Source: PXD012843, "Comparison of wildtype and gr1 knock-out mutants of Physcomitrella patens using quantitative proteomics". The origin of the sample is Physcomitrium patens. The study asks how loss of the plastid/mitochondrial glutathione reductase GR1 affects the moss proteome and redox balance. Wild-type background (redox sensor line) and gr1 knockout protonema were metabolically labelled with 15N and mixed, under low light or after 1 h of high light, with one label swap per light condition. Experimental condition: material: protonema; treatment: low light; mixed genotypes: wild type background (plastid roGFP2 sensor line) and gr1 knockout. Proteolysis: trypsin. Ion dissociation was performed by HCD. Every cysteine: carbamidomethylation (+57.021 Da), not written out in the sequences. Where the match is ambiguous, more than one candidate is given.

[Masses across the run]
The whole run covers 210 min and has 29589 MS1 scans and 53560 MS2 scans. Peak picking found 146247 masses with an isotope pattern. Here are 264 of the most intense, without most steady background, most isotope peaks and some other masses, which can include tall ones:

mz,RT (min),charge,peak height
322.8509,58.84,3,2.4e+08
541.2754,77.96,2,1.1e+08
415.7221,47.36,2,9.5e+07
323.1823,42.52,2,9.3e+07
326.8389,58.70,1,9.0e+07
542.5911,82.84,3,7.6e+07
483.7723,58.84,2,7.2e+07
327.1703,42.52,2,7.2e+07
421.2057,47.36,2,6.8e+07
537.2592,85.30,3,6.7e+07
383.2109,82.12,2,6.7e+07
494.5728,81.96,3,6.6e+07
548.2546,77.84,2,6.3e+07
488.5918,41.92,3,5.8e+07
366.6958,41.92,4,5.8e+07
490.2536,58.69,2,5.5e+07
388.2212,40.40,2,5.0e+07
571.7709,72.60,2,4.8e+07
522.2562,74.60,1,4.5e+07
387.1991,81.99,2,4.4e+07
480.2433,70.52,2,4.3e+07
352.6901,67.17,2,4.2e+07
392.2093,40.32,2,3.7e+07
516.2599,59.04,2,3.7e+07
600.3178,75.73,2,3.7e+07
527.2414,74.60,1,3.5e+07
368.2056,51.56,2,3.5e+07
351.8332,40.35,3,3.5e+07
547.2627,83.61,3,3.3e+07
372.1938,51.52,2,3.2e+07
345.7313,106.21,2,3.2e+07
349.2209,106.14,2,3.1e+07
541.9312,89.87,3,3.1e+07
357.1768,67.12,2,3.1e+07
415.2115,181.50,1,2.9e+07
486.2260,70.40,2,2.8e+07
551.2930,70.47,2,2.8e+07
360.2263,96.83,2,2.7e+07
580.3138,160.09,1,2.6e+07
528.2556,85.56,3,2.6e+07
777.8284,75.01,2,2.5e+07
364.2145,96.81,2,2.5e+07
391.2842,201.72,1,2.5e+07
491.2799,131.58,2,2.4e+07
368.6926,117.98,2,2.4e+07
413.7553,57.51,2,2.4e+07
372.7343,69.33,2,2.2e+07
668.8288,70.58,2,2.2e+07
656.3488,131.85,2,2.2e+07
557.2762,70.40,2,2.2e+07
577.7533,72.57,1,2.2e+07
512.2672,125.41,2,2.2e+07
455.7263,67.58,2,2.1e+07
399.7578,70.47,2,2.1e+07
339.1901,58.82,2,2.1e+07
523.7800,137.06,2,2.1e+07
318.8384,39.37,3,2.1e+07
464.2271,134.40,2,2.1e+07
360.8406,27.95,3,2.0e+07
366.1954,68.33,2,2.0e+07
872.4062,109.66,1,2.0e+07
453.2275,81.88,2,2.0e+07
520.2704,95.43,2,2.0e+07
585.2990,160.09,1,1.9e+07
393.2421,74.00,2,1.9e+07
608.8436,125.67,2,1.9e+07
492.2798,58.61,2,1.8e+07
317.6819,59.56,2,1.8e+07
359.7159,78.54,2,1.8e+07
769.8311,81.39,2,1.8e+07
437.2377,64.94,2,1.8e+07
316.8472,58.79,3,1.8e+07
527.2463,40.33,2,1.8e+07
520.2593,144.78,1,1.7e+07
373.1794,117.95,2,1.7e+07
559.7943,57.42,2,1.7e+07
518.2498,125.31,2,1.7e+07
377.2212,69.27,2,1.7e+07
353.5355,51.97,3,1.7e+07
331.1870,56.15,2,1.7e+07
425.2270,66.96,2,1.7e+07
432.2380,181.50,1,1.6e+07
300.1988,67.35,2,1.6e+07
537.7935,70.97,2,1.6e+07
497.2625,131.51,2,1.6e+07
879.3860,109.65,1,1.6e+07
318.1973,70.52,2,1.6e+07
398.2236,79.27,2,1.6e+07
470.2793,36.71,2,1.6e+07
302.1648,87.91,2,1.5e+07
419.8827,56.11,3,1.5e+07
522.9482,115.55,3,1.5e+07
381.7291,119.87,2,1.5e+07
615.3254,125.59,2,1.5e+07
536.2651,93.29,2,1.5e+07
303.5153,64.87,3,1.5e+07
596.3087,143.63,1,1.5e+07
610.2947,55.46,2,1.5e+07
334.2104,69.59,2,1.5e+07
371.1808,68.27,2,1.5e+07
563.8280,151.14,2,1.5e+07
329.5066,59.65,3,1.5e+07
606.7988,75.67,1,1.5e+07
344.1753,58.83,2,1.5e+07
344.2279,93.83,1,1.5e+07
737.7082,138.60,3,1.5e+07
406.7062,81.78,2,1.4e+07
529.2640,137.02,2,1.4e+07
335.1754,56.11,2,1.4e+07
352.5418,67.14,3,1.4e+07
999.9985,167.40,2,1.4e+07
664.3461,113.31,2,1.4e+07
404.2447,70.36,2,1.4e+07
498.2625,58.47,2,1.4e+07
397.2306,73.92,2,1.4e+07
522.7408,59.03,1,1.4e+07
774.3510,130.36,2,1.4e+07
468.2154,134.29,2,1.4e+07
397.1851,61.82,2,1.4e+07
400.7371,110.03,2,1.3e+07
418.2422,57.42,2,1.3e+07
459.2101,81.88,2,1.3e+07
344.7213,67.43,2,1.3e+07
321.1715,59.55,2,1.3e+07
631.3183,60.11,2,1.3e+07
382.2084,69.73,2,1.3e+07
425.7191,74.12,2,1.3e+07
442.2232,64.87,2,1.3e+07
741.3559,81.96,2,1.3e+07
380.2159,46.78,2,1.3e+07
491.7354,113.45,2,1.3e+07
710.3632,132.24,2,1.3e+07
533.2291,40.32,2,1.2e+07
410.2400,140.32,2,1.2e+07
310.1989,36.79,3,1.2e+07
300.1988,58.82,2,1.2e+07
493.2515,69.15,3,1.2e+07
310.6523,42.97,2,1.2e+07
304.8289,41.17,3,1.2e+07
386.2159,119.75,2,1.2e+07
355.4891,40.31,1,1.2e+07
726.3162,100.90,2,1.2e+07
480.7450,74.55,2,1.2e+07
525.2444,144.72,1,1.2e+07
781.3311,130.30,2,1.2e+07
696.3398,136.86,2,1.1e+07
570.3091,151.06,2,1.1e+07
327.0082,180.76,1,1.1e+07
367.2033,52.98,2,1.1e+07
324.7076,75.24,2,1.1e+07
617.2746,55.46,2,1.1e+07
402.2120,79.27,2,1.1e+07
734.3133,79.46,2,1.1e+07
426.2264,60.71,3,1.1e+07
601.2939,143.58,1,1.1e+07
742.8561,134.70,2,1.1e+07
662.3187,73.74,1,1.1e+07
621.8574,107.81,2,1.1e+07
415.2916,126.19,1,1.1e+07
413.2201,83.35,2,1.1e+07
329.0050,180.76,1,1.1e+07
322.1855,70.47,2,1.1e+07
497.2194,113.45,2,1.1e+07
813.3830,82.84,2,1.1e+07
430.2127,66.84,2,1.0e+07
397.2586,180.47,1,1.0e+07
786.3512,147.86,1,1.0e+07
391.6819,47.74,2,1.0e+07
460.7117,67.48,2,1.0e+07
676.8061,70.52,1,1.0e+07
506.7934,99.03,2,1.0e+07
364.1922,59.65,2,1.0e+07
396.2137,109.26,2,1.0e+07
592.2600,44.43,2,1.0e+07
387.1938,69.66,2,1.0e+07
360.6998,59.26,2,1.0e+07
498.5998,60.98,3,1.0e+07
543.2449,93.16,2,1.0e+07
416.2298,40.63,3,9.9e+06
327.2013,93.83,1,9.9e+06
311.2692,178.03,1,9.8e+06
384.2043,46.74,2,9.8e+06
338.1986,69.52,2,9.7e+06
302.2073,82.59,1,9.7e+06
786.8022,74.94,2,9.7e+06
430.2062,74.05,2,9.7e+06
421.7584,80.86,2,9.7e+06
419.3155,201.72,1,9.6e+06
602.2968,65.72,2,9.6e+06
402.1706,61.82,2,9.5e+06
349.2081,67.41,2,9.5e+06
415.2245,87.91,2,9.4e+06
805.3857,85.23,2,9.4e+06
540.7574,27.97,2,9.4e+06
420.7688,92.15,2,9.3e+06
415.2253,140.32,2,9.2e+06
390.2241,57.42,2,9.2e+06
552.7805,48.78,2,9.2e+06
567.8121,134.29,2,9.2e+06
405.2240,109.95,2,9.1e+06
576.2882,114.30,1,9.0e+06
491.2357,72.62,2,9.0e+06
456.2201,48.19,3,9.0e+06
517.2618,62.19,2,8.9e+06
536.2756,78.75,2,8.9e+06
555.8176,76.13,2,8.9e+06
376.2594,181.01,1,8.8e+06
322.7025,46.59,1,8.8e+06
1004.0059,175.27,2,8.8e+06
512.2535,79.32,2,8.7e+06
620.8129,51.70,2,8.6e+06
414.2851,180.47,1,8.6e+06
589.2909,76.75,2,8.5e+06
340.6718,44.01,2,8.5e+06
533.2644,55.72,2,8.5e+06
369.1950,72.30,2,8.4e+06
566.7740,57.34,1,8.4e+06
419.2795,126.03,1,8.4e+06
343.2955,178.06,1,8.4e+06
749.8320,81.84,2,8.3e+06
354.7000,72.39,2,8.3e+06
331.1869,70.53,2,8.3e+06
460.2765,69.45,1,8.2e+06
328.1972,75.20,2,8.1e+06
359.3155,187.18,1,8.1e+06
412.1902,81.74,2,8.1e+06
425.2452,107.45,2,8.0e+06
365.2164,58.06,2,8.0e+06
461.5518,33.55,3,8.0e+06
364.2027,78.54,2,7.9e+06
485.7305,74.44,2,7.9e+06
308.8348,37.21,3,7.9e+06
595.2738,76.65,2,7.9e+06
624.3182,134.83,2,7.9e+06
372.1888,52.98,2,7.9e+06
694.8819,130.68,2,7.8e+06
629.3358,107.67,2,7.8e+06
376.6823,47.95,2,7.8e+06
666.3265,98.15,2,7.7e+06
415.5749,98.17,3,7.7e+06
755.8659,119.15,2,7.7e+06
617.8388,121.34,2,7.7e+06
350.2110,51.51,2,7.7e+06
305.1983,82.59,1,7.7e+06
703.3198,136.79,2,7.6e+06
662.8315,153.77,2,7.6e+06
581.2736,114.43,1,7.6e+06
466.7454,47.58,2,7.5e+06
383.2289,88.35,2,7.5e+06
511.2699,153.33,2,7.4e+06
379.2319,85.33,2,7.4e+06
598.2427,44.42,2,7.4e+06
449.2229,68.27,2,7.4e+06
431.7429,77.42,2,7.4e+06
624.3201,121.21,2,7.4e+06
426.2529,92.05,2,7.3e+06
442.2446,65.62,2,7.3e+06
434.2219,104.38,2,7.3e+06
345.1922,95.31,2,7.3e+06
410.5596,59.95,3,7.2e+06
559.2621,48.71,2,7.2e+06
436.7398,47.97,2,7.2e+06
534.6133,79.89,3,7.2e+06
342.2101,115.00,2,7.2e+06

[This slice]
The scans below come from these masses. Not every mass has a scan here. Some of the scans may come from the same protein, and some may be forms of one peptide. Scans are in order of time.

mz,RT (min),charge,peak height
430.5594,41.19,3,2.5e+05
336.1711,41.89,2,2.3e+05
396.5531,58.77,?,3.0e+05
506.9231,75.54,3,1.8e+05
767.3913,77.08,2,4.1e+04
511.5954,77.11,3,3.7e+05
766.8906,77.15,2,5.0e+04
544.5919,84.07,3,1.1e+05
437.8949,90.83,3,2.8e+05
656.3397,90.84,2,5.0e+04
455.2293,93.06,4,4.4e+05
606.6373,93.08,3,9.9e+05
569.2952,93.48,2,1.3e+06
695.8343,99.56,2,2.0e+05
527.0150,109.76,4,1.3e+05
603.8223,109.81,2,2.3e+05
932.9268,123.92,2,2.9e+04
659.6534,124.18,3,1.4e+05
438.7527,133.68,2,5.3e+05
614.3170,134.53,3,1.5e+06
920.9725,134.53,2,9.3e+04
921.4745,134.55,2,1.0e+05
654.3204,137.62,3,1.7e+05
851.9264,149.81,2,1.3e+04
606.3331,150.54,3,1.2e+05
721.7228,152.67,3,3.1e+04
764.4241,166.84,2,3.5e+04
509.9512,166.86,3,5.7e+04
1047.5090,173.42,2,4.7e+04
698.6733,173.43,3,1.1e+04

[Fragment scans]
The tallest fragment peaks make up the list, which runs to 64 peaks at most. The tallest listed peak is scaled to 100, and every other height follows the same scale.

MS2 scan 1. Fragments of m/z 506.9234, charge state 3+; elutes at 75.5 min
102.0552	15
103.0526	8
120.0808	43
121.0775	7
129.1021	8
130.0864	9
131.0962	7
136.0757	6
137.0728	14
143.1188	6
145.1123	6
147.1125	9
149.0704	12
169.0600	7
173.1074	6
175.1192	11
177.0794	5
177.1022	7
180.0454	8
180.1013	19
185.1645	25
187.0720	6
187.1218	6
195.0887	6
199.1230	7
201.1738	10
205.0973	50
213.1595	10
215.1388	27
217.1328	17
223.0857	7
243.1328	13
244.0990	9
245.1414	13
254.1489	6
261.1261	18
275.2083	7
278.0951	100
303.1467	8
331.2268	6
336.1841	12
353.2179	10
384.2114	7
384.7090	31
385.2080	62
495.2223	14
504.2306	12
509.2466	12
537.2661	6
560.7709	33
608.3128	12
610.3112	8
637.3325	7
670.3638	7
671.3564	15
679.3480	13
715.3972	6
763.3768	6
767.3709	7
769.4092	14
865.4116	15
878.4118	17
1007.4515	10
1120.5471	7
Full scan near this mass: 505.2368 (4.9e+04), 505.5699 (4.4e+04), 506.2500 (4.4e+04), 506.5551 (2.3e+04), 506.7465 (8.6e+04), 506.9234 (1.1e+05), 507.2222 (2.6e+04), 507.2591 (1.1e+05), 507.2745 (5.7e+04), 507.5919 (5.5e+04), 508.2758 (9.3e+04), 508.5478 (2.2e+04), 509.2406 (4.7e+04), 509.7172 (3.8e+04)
Interpretation: EGLVLEDTEEEKK (prob. 99%)
Protein: a variant or close relative of Histidine kinase/HSP90-like ATPase domain-containing protein (LOC112286538, A9TFM2)
Fragment assignments: 102.0552: a1; 129.1021: y1-H2O; 130.0864: y1-NH3; 147.1125: y1; 169.0600: b2-H2O; 187.0720: b2; 275.2083: y2; 495.2223: y8-H2O++; 504.2306: y8++; 560.7709: y9++; 610.3112: y10++; 763.3768: y6; 878.4118: y7; 1007.4515: y8; 1120.5471: y9

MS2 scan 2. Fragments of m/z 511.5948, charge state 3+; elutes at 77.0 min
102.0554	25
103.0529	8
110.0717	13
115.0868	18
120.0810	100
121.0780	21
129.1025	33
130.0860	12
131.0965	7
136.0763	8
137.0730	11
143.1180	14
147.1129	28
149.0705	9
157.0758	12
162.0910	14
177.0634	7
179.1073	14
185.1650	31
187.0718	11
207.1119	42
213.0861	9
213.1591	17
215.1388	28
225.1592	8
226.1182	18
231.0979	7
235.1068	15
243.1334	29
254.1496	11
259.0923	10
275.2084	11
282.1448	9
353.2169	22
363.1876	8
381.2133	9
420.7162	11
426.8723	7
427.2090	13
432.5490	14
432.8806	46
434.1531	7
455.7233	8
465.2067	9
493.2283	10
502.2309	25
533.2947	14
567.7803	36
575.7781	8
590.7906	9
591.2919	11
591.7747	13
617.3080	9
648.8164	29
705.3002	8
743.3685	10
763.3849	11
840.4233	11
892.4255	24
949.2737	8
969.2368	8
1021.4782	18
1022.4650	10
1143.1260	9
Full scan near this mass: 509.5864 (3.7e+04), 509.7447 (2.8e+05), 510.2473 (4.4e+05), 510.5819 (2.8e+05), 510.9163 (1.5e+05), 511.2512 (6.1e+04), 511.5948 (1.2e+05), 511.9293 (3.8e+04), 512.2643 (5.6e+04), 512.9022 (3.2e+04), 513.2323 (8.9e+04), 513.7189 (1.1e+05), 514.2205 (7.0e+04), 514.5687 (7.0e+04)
Interpretation: EGLVLEETEEEKK (prob. 99%)
Protein: Histidine kinase/HSP90-like ATPase domain-containing protein (LOC112286538, A9TFM2)
Fragment assignments: 102.0554: a1; 129.1025: y1-H2O; 130.0860: y1-NH3; 147.1129: y1; 187.0718: b2; 275.2084: y2; 282.1448: b3-H2O; 381.2133: b4-H2O; 502.2309: y8-H2O++; 533.2947: y4; 567.7803: y9++; 763.3849: y6; 892.4255: y7; 1021.4782: y8

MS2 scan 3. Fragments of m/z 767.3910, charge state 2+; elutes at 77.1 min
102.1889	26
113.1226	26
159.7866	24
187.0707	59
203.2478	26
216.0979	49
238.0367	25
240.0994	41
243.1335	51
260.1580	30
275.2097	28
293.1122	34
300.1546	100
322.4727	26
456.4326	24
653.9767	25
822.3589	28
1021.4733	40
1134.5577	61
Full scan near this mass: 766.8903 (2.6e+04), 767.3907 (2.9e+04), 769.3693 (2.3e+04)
Interpretation: EGLVLEETEEEKK picked at isotope +1 (prob. 90%)
Protein: Histidine kinase/HSP90-like ATPase domain-containing protein (LOC112286538, A9TFM2)
Fragment assignments: 187.0707: b2; 275.2097: y2; 300.1546: b3; 1021.4733: y8; 1134.5577: y9

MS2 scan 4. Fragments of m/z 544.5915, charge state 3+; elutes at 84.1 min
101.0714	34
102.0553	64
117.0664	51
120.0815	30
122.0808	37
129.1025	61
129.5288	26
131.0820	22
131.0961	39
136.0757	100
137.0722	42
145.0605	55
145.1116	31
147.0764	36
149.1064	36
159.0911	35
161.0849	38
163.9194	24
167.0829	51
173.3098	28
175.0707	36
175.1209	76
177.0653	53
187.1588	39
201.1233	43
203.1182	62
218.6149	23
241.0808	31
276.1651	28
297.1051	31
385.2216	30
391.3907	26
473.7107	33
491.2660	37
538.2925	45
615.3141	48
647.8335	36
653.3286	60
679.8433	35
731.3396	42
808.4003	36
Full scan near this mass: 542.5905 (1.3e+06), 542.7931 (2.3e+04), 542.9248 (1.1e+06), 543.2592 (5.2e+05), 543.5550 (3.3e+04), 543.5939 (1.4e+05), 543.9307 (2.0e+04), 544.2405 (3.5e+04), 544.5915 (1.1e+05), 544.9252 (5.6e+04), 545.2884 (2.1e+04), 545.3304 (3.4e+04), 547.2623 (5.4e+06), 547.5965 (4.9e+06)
Interpretation: SGEEM[Oxidation]TSLKDYVTR (prob. 99%)
Protein: Histidine kinase/HSP90-like ATPase domain-containing protein (LOC112286538, A9TFM2)
Fragment assignments: 102.0553: imm(E); 117.0664: a2; 136.0757: imm(Y); 145.0605: b2; 175.1209: y1; 276.1651: y2; 491.2660: y8++; 538.2925: y4; 615.3141: y10++; 647.8335: y11-CH4SO++; 653.3286: y5; 679.8433: y11++

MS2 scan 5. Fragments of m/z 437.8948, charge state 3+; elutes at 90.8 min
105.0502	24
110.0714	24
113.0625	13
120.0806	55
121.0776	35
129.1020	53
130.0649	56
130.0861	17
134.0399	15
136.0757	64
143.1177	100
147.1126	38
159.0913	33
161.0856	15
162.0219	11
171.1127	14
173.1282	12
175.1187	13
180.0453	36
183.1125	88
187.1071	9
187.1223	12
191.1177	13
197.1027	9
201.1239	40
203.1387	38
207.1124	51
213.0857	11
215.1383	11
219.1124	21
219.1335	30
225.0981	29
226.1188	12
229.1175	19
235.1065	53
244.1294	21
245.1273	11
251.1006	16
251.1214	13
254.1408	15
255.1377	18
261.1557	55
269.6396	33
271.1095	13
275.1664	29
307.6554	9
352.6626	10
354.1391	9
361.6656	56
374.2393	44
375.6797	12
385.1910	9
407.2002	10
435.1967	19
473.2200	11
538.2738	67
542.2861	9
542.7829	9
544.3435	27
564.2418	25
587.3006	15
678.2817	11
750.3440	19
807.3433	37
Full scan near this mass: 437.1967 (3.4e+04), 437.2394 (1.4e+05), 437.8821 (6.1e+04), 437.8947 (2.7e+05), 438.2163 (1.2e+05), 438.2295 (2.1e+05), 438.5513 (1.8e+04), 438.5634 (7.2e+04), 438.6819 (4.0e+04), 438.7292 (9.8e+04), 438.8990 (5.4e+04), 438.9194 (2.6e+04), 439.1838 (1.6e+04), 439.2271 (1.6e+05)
Interpretation: EVSHEWGLINK (prob. 99%)
Protein: a variant or close relative of Histidine kinase/HSP90-like ATPase domain-containing protein (LOC112286538, A9TFM2)
Fragment assignments: 110.0714: imm(H); 129.1020: y1-H2O; 130.0861: y1-NH3; 147.1126: y1; 159.0913: imm(W); 201.1239: a2; 229.1175: b2; 244.1294: y2-NH3; 261.1557: y2; 354.1391: int SHE; 374.2393: y3; 435.1967: b4-H2O; 542.2861: y9++; 542.7829: y9++ isotope; 544.3435: y5; 564.2418: b5-H2O; 807.3433: b7-H2O

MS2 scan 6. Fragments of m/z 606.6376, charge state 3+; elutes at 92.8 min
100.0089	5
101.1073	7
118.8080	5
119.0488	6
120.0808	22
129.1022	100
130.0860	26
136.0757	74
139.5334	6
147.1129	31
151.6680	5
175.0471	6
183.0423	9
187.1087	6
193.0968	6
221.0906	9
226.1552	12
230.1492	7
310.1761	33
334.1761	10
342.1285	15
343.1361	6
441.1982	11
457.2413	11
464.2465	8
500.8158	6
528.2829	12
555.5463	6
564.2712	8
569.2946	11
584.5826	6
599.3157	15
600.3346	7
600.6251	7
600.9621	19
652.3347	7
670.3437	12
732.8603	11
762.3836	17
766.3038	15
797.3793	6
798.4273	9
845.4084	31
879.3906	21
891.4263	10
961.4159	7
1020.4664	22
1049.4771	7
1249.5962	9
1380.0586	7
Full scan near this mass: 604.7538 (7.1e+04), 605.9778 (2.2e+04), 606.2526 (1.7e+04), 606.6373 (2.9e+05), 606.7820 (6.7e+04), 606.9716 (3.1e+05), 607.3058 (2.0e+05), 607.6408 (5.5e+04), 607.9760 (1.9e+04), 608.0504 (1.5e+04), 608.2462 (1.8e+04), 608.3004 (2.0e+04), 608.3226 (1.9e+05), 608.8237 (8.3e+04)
Interpretation: KPEDVTKEEYAAFYK (prob. 99%)
Protein: Histidine kinase/HSP90-like ATPase domain-containing protein (LOC112286538, A9TFM2)
Fragment assignments: 101.1073: a1; 120.0808: imm(F); 129.1022: y1-H2O; 130.0860: y1-NH3; 136.0757: imm(Y); 147.1129: y1; 226.1552: b2; 230.1492: int TK; 310.1761: y2; 342.1285: int PED; 441.1982: int PEDV; 457.2413: y3; 464.2465: b8++; 528.2829: y4; 569.2946: b5; 599.3157: y5; 600.9621: parent-NH3+++; 652.3347: b6-H2O; 670.3437: b6; 762.3836: y6; 798.4273: b7; 845.4084: y14++; 891.4263: y7; 1020.4664: y8; 1249.5962: y10

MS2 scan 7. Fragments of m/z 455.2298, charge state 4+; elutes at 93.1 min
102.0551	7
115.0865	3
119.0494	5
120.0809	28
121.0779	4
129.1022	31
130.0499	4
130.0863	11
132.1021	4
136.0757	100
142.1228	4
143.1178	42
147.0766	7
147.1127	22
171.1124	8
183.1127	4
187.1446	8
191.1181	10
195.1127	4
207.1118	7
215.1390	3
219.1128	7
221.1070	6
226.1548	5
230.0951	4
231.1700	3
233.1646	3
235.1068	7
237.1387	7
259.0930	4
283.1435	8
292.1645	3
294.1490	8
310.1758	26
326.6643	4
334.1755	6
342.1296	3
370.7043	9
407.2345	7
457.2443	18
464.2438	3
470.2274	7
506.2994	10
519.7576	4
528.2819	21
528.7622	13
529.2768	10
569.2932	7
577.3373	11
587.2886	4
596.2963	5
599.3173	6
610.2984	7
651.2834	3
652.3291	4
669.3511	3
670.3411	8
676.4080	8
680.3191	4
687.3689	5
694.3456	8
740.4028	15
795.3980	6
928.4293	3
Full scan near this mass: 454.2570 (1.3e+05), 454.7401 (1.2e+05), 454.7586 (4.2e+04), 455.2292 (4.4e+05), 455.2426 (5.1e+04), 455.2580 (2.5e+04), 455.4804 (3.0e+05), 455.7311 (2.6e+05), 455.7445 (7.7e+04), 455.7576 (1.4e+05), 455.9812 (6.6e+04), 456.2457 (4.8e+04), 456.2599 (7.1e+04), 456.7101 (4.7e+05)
Same neutral mass as scan 6, at another charge and at about the same time. Recurring here: scan 6's b5, b6, b8++, y1, y2, y3, y4 and y5.
Interpretation: KPEDVTKEEYAAFYK (prob. 99%)
Protein: Histidine kinase/HSP90-like ATPase domain-containing protein (LOC112286538, A9TFM2)
Fragment assignments: 102.0551: imm(E); 120.0809: imm(F); 129.1022: y1-H2O; 130.0863: y1-NH3; 136.0757: imm(Y); 147.0766: y2-NH3++; 147.1127: y1; 191.1181: int AF-CO; 207.1118: int YA-CO; 219.1128: int AF; 226.1548: b2; 235.1068: int YA; 259.0930: int EE; 292.1645: y2-H2O; 310.1758: y2; 342.1296: int PED; 457.2443: y3; 464.2438: b8++; 470.2274: b4; 519.7576: b9-H2O++; 528.2819: y4; 528.7622: b9++; 569.2932: b5; 599.3173: y5; 610.2984: b10++; 652.3291: b6-H2O; 670.3411: b6

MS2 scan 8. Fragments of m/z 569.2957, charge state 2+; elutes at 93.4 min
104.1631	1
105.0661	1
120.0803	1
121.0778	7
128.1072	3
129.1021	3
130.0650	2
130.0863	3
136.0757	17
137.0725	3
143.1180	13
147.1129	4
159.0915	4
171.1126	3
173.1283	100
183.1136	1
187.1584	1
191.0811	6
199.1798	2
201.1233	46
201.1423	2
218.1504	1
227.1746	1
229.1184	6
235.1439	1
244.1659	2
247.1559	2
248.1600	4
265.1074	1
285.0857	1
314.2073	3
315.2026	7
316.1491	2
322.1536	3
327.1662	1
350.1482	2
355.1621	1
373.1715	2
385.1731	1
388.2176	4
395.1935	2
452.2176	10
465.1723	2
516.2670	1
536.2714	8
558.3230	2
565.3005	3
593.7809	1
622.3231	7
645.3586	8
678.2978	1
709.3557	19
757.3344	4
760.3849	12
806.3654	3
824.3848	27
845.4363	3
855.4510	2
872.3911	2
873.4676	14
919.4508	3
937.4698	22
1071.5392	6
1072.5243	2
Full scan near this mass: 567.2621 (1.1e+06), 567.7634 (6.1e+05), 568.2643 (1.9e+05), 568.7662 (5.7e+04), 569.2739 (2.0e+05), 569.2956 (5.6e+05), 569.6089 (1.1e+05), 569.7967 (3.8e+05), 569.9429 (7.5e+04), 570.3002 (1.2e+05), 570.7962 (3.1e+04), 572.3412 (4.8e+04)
Interpretation: SIIDSGIGM[Oxidation]TK (prob. 99%)
Protein: Histidine kinase/HSP90-like ATPase domain-containing protein (LOC112286538, A9TFM2)
Fragment assignments: 129.1021: y1-H2O; 130.0863: y1-NH3; 143.1180: int GI-CO; 147.1129: y1; 171.1126: int GI; 173.1283: a2; 183.1136: b2-H2O; 199.1798: int II-CO; 201.1233: b2; 227.1746: int II; 229.1184: int ID; 248.1600: y2; 314.2073: b3; 316.1491: int IDS; 373.1715: int IDSG; 388.2176: y4-CH4SO; 395.1935: y3; 452.2176: y4; 516.2670: b5; 558.3230: y6-CH4SO; 565.3005: y5; 622.3231: y6; 645.3586: y7-CH4SO; 709.3557: y7; 760.3849: y8-CH4SO; 806.3654: y8-H2O; 824.3848: y8; 873.4676: y9-CH4SO; 919.4508: y9-H2O; 937.4698: y9

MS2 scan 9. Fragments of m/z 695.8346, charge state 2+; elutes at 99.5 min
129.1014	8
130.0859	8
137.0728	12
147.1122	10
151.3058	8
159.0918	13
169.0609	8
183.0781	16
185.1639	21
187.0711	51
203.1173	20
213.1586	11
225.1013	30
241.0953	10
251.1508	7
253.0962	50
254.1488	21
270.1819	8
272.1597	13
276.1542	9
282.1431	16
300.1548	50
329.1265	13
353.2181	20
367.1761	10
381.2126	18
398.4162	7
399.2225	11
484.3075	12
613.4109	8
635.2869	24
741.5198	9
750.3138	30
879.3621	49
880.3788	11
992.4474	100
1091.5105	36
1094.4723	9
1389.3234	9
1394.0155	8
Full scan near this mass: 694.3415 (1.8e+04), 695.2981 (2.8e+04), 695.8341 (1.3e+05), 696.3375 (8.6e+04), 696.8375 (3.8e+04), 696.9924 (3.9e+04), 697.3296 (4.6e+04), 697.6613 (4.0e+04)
Against scan 1, the neutral mass is about 128.09 Da lighter. Shared peaks include that scan's b2 and y1. Moved by the same mass: scan 1's y6 to 635.2869 (y5 here), y7 to 750.3138 (y6 here), y8 to 879.3621 (y7 here), y9 to 992.4474 (y8 here).
Interpretation: EGLVLEDTEEEK (prob. 99%)
Protein: a variant or close relative of Histidine kinase/HSP90-like ATPase domain-containing protein (LOC112286538, A9TFM2)
Fragment assignments: 129.1014: y1-H2O; 130.0859: y1-NH3; 147.1122: y1; 169.0609: b2-H2O; 185.1639: int LV-CO; 187.0711: b2; 213.1586: int LV; 270.1819: int GLV; 272.1597: a3; 276.1542: y2; 282.1431: b3-H2O; 300.1548: b3; 381.2126: b4-H2O; 399.2225: b4; 635.2869: y5; 750.3138: y6; 879.3621: y7; 992.4474: y8; 1091.5105: y9

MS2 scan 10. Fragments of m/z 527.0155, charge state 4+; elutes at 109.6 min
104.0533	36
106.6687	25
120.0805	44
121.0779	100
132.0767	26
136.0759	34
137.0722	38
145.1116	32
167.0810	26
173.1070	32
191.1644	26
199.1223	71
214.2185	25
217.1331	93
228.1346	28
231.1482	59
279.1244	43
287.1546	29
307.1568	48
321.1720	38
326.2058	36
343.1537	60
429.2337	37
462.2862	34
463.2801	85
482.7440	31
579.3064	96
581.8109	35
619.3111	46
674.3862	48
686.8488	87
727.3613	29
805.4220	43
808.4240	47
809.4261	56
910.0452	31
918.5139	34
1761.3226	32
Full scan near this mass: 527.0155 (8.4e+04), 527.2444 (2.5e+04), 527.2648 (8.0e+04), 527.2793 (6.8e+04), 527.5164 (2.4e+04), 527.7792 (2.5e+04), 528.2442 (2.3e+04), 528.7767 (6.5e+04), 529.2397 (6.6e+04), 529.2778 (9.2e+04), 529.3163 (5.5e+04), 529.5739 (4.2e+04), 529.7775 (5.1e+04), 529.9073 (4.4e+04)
Interpretation: KTM[Oxidation]EINPDNQIMEELRK (prob. 90%)
Protein: Histidine kinase/HSP90-like ATPase domain-containing protein (LOC112286538, A9TFM2)
Fragment assignments: 104.0533: imm(M); 619.3111: b5; 674.3862: y5; 686.8488: y11++; 805.4220: y6; 918.5139: y7

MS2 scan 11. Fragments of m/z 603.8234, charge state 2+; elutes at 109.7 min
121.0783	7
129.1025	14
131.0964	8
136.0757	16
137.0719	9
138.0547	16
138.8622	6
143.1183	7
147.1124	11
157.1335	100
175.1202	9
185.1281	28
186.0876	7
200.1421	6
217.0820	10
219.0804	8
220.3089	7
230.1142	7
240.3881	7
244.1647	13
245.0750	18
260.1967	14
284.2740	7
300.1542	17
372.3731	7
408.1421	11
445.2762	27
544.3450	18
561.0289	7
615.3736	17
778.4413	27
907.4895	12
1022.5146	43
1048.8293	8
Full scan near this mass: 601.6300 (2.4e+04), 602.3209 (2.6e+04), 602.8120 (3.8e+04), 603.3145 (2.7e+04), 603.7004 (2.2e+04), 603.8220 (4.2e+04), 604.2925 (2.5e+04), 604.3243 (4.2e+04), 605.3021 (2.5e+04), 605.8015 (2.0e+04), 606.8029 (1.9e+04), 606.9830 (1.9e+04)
Interpretation: AIDEYAVGQLK (prob. 99%)
Protein: Histidine kinase/HSP90-like ATPase domain-containing protein (LOC112286538, A9TFM2)
Fragment assignments: 129.1025: y1-H2O; 136.0757: imm(Y); 147.1124: y1; 157.1335: a2; 185.1281: b2; 186.0876: int GQ; 217.0820: int DE-CO; 245.0750: int DE; 260.1967: y2; 300.1542: b3; 408.1421: int DEY; 445.2762: y4; 544.3450: y5; 778.4413: y7; 907.4895: y8; 1022.5146: y9

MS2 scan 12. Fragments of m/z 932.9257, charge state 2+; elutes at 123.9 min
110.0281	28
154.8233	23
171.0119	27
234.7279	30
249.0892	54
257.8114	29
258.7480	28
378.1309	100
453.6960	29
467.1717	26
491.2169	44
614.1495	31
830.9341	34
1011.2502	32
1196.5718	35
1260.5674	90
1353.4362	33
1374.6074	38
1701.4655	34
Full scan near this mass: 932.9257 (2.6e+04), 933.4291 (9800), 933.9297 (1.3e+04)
Interpretation: TM[Oxidation]EINPDNQIM[Oxidation]EELR (prob. 90%)
Protein: Histidine kinase/HSP90-like ATPase domain-containing protein (LOC112286538, A9TFM2)
Fragment assignments: 249.0892: b2; 378.1309: b3; 491.2169: b4; 1260.5674: y10; 1374.6074: y11

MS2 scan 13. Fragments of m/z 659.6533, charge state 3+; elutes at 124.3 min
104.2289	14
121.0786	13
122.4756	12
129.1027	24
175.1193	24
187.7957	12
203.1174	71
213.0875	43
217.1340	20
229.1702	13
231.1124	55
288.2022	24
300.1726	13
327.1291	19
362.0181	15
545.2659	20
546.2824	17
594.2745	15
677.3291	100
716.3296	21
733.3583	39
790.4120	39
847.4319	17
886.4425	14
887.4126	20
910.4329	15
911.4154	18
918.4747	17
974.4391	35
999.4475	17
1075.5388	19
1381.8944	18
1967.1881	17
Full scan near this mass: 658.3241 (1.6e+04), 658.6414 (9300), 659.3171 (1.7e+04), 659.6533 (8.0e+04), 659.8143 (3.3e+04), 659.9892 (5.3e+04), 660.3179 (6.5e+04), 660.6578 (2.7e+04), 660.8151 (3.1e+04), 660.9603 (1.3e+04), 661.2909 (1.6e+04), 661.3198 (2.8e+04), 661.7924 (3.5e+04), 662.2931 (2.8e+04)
Compared with scan 10, this peptide measures about 128.09 Da lighter. Moved by the same mass: scan 10's y5 to 546.2824 (y4 here), y6 to 677.3291 (y5 here), y7 to 790.4120 (y6 here).
Interpretation: KTM[Oxidation]EINPDNQIMEELR (prob. 90%)
Protein: Histidine kinase/HSP90-like ATPase domain-containing protein (LOC112286538, A9TFM2)
Fragment assignments: 175.1193: y1; 288.2022: y2; 327.1291: int NPD; 546.2824: y4; 594.2745: b10++; 677.3291: y5; 716.3296: b12++; 733.3583: b6; 790.4120: y6; 918.4747: y7

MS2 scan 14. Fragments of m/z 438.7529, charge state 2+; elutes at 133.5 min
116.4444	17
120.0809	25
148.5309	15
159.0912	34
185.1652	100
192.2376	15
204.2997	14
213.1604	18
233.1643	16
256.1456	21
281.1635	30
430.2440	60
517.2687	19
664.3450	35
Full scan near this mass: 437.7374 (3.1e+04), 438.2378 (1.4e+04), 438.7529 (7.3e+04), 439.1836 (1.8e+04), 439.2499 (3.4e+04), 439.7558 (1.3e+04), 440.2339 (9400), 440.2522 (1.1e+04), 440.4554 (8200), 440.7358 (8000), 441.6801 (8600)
Interpretation: VLFSPWK (prob. 95%)
Protein: a variant or close relative of plastoquinol--plastocyanin reductase (PHYPA_005397, A0A2K1KX88)
Fragment assignments: 120.0809: imm(F); 159.0912: imm(W); 185.1652: a2; 213.1604: b2; 430.2440: y3; 517.2687: y4; 664.3450: y5

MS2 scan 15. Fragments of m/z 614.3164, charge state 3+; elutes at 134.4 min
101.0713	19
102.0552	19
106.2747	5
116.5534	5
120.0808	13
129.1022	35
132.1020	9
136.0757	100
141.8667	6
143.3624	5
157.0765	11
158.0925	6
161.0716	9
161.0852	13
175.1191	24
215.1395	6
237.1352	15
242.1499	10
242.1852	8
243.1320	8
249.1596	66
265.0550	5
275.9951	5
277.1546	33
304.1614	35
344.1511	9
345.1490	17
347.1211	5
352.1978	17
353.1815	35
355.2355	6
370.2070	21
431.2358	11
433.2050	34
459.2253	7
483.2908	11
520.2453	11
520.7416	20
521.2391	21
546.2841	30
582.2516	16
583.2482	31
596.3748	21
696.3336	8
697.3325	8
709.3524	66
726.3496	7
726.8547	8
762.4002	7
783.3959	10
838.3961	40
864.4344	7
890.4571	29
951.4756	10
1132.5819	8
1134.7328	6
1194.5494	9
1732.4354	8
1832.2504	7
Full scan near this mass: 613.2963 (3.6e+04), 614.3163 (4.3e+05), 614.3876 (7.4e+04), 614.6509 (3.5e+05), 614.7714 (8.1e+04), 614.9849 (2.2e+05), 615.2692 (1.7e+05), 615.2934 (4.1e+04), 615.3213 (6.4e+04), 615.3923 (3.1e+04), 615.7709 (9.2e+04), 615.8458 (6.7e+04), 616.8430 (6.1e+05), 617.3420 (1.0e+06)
Interpretation: LYLKEDQLEYLEER (prob. 99%)
Protein: Histidine kinase/HSP90-like ATPase domain-containing protein (LOC112286538, A9TFM2)
Fragment assignments: 101.0713: imm(Q); 102.0552: imm(E); 136.0757: imm(Y); 158.0925: y1-NH3; 175.1191: y1; 215.1395: int LE-CO; 242.1499: int QL; 242.1852: int LK; 243.1320: int LE; 249.1596: a2; 277.1546: b2; 304.1614: y2; 433.2050: y3; 546.2841: y4; 709.3524: y5; 726.3496: y11++; 726.8547: y11++ isotope; 762.4002: b6; 838.3961: y6; 864.4344: y13++; 890.4571: b7; 951.4756: y7; 1132.5819: b9; 1194.5494: y9

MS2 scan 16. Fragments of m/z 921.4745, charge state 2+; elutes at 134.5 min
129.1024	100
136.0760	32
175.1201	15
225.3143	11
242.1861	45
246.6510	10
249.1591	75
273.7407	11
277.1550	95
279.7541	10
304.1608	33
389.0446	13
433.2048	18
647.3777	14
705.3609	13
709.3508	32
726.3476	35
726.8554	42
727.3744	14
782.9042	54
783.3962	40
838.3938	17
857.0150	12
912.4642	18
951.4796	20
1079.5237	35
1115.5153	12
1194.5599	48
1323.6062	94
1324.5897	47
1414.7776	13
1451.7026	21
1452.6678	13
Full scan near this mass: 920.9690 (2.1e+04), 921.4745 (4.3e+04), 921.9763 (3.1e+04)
Interpretation: LYLKEDQLEYLEER picked at isotope +1 (prob. 99%)
Protein: Histidine kinase/HSP90-like ATPase domain-containing protein (LOC112286538, A9TFM2)
Fragment assignments: 136.0760: imm(Y); 175.1201: y1; 242.1861: int LK; 249.1591: a2; 277.1550: b2; 304.1608: y2; 433.2048: y3; 647.3777: b5; 709.3508: y5; 726.3476: y11++; 726.8554: y11++ isotope; 782.9042: y12++; 838.3938: y6; 912.4642: parent-NH3++; 951.4796: y7; 1194.5599: y9; 1323.6062: y10; 1451.7026: y11

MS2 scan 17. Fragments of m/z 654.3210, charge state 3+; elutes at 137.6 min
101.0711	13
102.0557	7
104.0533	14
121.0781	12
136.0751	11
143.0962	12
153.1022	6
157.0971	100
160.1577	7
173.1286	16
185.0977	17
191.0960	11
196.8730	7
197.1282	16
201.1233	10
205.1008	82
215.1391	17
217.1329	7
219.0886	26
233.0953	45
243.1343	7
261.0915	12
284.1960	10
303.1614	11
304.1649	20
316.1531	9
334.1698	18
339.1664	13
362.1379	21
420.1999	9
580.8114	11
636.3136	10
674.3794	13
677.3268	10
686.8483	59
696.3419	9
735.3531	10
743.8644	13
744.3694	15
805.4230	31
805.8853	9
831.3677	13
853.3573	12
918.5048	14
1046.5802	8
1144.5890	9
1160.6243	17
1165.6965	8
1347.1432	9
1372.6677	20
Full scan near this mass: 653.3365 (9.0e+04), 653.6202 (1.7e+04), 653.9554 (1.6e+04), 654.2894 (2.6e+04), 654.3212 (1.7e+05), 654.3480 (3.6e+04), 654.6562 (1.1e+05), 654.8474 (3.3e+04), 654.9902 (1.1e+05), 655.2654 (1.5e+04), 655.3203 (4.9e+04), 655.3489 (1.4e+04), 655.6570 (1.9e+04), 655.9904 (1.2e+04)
Relative to scan 10, this peptide measures about 144.09 Da lighter. Recurring here: that scan's y5, y6, y7 and y11++.
Interpretation: TMEINPDNQIMEELRK (prob. 99%)
Protein: Histidine kinase/HSP90-like ATPase domain-containing protein (LOC112286538, A9TFM2)
Fragment assignments: 101.0711: imm(Q); 102.0557: imm(E); 104.0533: imm(M); 205.1008: a2; 215.1391: int EI-CO; 233.0953: b2; 243.1343: int EI; 261.0915: int ME; 362.1379: b3; 580.8114: y9++; 674.3794: y5; 686.8483: y11++; 735.3531: y12-NH3++; 743.8644: y12++; 744.3694: y12++ isotope; 805.4230: y6; 918.5048: y7; 1046.5802: y8; 1160.6243: y9; 1372.6677: y11

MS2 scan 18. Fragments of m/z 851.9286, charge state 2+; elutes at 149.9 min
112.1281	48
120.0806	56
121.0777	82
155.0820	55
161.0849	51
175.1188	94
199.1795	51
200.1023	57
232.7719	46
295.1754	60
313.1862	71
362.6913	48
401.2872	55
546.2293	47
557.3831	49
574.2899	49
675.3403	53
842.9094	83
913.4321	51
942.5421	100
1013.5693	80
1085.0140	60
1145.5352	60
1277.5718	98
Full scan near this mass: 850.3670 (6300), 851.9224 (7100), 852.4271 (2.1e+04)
Interpretation: QALIDQMDITGLNDR (prob. 90%)
Protein: Uncharacterized protein (LOC112278039, A9RFQ6)
Fragment assignments: 175.1188: y1; 200.1023: b2; 295.1754: b3-H2O; 313.1862: b3; 574.2899: y5; 675.3403: y6; 842.9094: parent-H2O++; 1277.5718: y11

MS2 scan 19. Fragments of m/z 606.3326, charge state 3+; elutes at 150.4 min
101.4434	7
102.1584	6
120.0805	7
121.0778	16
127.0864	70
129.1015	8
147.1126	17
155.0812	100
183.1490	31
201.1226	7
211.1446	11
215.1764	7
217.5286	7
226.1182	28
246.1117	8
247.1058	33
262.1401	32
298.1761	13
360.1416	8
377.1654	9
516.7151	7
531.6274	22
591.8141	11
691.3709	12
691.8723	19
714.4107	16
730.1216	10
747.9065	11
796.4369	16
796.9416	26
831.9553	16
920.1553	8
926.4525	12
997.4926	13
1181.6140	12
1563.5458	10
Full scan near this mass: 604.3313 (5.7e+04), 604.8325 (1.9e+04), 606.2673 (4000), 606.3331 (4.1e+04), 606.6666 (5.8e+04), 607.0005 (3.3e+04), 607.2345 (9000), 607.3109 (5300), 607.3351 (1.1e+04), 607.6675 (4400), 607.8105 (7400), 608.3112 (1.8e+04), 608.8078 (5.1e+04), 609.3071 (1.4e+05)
Interpretation: GPAPLSLALAHVDVVDDK (prob. 99%)
Protein: plastoquinol--plastocyanin reductase (PHYPA_005397, A0A2K1KX88)
Fragment assignments: 127.0864: a2; 129.1015: y1-H2O; 147.1126: y1; 155.0812: b2; 183.1490: int PL-CO; 201.1226: int LS; 211.1446: int PL; 226.1182: b3; 262.1401: y2; 298.1761: int PLS; 360.1416: y3-NH3; 377.1654: y3; 691.3709: y13++; 691.8723: y13++ isotope; 747.9065: y14++; 796.4369: y15++; 796.9416: y15++ isotope; 831.9553: y16++; 926.4525: y8; 997.4926: y9; 1181.6140: y11

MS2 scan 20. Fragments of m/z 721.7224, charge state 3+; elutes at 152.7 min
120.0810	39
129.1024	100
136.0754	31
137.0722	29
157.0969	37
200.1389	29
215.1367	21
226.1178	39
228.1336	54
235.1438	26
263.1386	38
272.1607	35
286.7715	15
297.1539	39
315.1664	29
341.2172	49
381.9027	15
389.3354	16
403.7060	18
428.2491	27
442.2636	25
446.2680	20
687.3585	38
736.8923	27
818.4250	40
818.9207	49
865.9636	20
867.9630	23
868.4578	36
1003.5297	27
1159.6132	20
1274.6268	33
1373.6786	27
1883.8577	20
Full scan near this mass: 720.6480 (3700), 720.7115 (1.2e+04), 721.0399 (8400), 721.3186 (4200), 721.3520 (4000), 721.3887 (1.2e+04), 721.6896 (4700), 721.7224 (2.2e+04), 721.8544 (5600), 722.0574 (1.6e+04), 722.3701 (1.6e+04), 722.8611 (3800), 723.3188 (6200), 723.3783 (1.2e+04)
Interpretation: GVSAIVYVVDAADKDNVAISR picked at isotope +1 (prob. 90%)
Protein: Uncharacterized protein (LOC112278039, A9RFQ6)
Fragment assignments: 129.1024: a2; 136.0754: imm(Y); 157.0969: b2; 226.1178: b3-H2O; 235.1438: int VY-CO; 263.1386: int VY; 272.1607: int SAI; 297.1539: b4-H2O; 315.1664: b4; 428.2491: b5; 446.2680: y4; 687.3585: y13++; 736.8923: y14++; 818.4250: y15++; 818.9207: y15++ isotope; 867.9630: y16++; 868.4578: y16++ isotope; 1003.5297: b10; 1159.6132: y11; 1274.6268: y12; 1373.6786: y13

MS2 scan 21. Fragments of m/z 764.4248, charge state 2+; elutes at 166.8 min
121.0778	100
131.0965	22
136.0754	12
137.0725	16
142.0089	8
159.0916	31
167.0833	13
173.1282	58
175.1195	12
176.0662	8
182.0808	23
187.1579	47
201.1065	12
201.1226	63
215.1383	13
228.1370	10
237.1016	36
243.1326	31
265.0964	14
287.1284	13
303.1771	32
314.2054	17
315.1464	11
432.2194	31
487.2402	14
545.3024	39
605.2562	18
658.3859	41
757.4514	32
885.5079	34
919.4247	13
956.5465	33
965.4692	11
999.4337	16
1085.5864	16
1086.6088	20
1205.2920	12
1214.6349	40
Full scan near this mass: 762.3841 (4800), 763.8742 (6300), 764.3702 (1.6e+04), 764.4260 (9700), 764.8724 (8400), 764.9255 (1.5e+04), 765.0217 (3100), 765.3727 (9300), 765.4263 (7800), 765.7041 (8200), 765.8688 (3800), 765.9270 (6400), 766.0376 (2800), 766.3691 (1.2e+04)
Interpretation: SLLEEAQVIIEQR (prob. 99%)
Protein: Nitronate monooxygenase domain-containing protein (LOC112279038, A9TGK4)
Fragment assignments: 173.1282: a2; 175.1195: y1; 201.1226: b2; 215.1383: int LE-CO; 243.1326: int LE; 303.1771: y2; 314.2054: b3; 432.2194: y3; 545.3024: y4; 658.3859: y5; 757.4514: y6; 885.5079: y7; 956.5465: y8; 1085.5864: y9; 1214.6349: y10

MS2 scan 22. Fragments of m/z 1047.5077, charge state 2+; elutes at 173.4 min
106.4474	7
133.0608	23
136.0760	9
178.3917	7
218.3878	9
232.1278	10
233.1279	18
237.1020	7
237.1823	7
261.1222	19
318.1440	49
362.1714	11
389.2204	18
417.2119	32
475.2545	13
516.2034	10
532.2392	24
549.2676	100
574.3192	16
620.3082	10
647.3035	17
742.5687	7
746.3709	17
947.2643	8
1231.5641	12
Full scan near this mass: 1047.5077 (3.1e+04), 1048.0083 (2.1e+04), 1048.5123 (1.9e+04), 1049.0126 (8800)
Interpretation: GDPTYLVVENDGTLAPYGVN (prob. 90%)
Protein: plastoquinol--plastocyanin reductase (PHYPA_005397, A0A2K1KX88)
Fragment assignments: 133.0608: y1; 136.0760: imm(Y); 232.1278: y2; 233.1279: int PY-CO; 261.1222: int PY; 318.1440: int PYG; 362.1714: int PTY; 417.2119: int PYGV; 475.2545: int PTYL; 516.2034: b5-H2O; 532.2392: y5-NH3; 549.2676: y5; 620.3082: y6; 647.3035: b6; 746.3709: b7; 1231.5641: y12-H2O

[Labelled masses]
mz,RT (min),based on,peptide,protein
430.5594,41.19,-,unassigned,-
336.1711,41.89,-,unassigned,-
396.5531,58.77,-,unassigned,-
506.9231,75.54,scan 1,EGLVLEDTEEEKK,a variant or close relative of Histidine kinase/HSP90-like ATPase domain-containing protein (A9TFM2)
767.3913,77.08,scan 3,EGLVLEETEEEKK picked at isotope +1,Histidine kinase/HSP90-like ATPase domain-containing protein (A9TFM2)
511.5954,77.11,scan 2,EGLVLEETEEEKK,Histidine kinase/HSP90-like ATPase domain-containing protein (A9TFM2)
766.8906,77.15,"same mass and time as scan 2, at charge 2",EGLVLEETEEEKK,Histidine kinase/HSP90-like ATPase domain-containing protein (A9TFM2)
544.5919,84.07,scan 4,SGEEM[Oxidation]TSLKDYVTR,Histidine kinase/HSP90-like ATPase domain-containing protein (A9TFM2)
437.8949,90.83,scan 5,EVSHEWGLINK,a variant or close relative of Histidine kinase/HSP90-like ATPase domain-containing protein (A9TFM2)
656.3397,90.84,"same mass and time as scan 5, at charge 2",EVSHEWGLINK,a variant or close relative of Histidine kinase/HSP90-like ATPase domain-containing protein (A9TFM2)
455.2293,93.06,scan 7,KPEDVTKEEYAAFYK,Histidine kinase/HSP90-like ATPase domain-containing protein (A9TFM2)
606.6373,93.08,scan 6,KPEDVTKEEYAAFYK,Histidine kinase/HSP90-like ATPase domain-containing protein (A9TFM2)
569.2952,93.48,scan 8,SIIDSGIGM[Oxidation]TK,Histidine kinase/HSP90-like ATPase domain-containing protein (A9TFM2)
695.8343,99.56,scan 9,EGLVLEDTEEEK,a variant or close relative of Histidine kinase/HSP90-like ATPase domain-containing protein (A9TFM2)
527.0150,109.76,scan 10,KTM[Oxidation]EINPDNQIMEELRK,Histidine kinase/HSP90-like ATPase domain-containing protein (A9TFM2)
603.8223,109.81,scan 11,AIDEYAVGQLK,Histidine kinase/HSP90-like ATPase domain-containing protein (A9TFM2)
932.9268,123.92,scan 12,TM[Oxidation]EINPDNQIM[Oxidation]EELR,Histidine kinase/HSP90-like ATPase domain-containing protein (A9TFM2)
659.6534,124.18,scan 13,KTM[Oxidation]EINPDNQIMEELR,Histidine kinase/HSP90-like ATPase domain-containing protein (A9TFM2)
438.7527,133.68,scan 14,VLFSPWK,a variant or close relative of plastoquinol--plastocyanin reductase (A0A2K1KX88)
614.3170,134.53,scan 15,LYLKEDQLEYLEER,Histidine kinase/HSP90-like ATPase domain-containing protein (A9TFM2)
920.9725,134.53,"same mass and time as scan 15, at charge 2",LYLKEDQLEYLEER,Histidine kinase/HSP90-like ATPase domain-containing protein (A9TFM2)
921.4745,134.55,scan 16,LYLKEDQLEYLEER picked at isotope +1,Histidine kinase/HSP90-like ATPase domain-containing protein (A9TFM2)
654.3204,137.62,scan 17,TMEINPDNQIMEELRK,Histidine kinase/HSP90-like ATPase domain-containing protein (A9TFM2)
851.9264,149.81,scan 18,QALIDQMDITGLNDR,Uncharacterized protein (A9RFQ6)
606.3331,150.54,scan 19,GPAPLSLALAHVDVVDDK,plastoquinol--plastocyanin reductase (A0A2K1KX88)
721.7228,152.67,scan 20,GVSAIVYVVDAADKDNVAISR picked at isotope +1,Uncharacterized protein (A9RFQ6)
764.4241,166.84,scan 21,SLLEEAQVIIEQR,Nitronate monooxygenase domain-containing protein (A9TGK4)
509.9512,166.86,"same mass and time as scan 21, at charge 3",SLLEEAQVIIEQR,Nitronate monooxygenase domain-containing protein (A9TGK4)
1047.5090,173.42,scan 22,GDPTYLVVENDGTLAPYGVN,plastoquinol--plastocyanin reductase (A0A2K1KX88)
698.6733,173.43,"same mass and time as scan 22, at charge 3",GDPTYLVVENDGTLAPYGVN,plastoquinol--plastocyanin reductase (A0A2K1KX88)

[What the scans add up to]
- Scans 1, 2, 3, 4, 5, 6, 7, 8, 9, 10, 11, 12, 13, 15, 16 and 17: 13 peptides of Histidine kinase/HSP90-like ATPase domain-containing protein (LOC112286538, A9TFM2) or of its close relatives.
- Scans 14, 19 and 22: 3 peptides of plastoquinol--plastocyanin reductase (PHYPA_005397, A0A2K1KX88) or of its close relatives.
- Scans 18 and 20: 2 peptides of Uncharacterized protein (LOC112278039, A9RFQ6). These scans cover residues 87-107 and 140-154 of its 185 residues.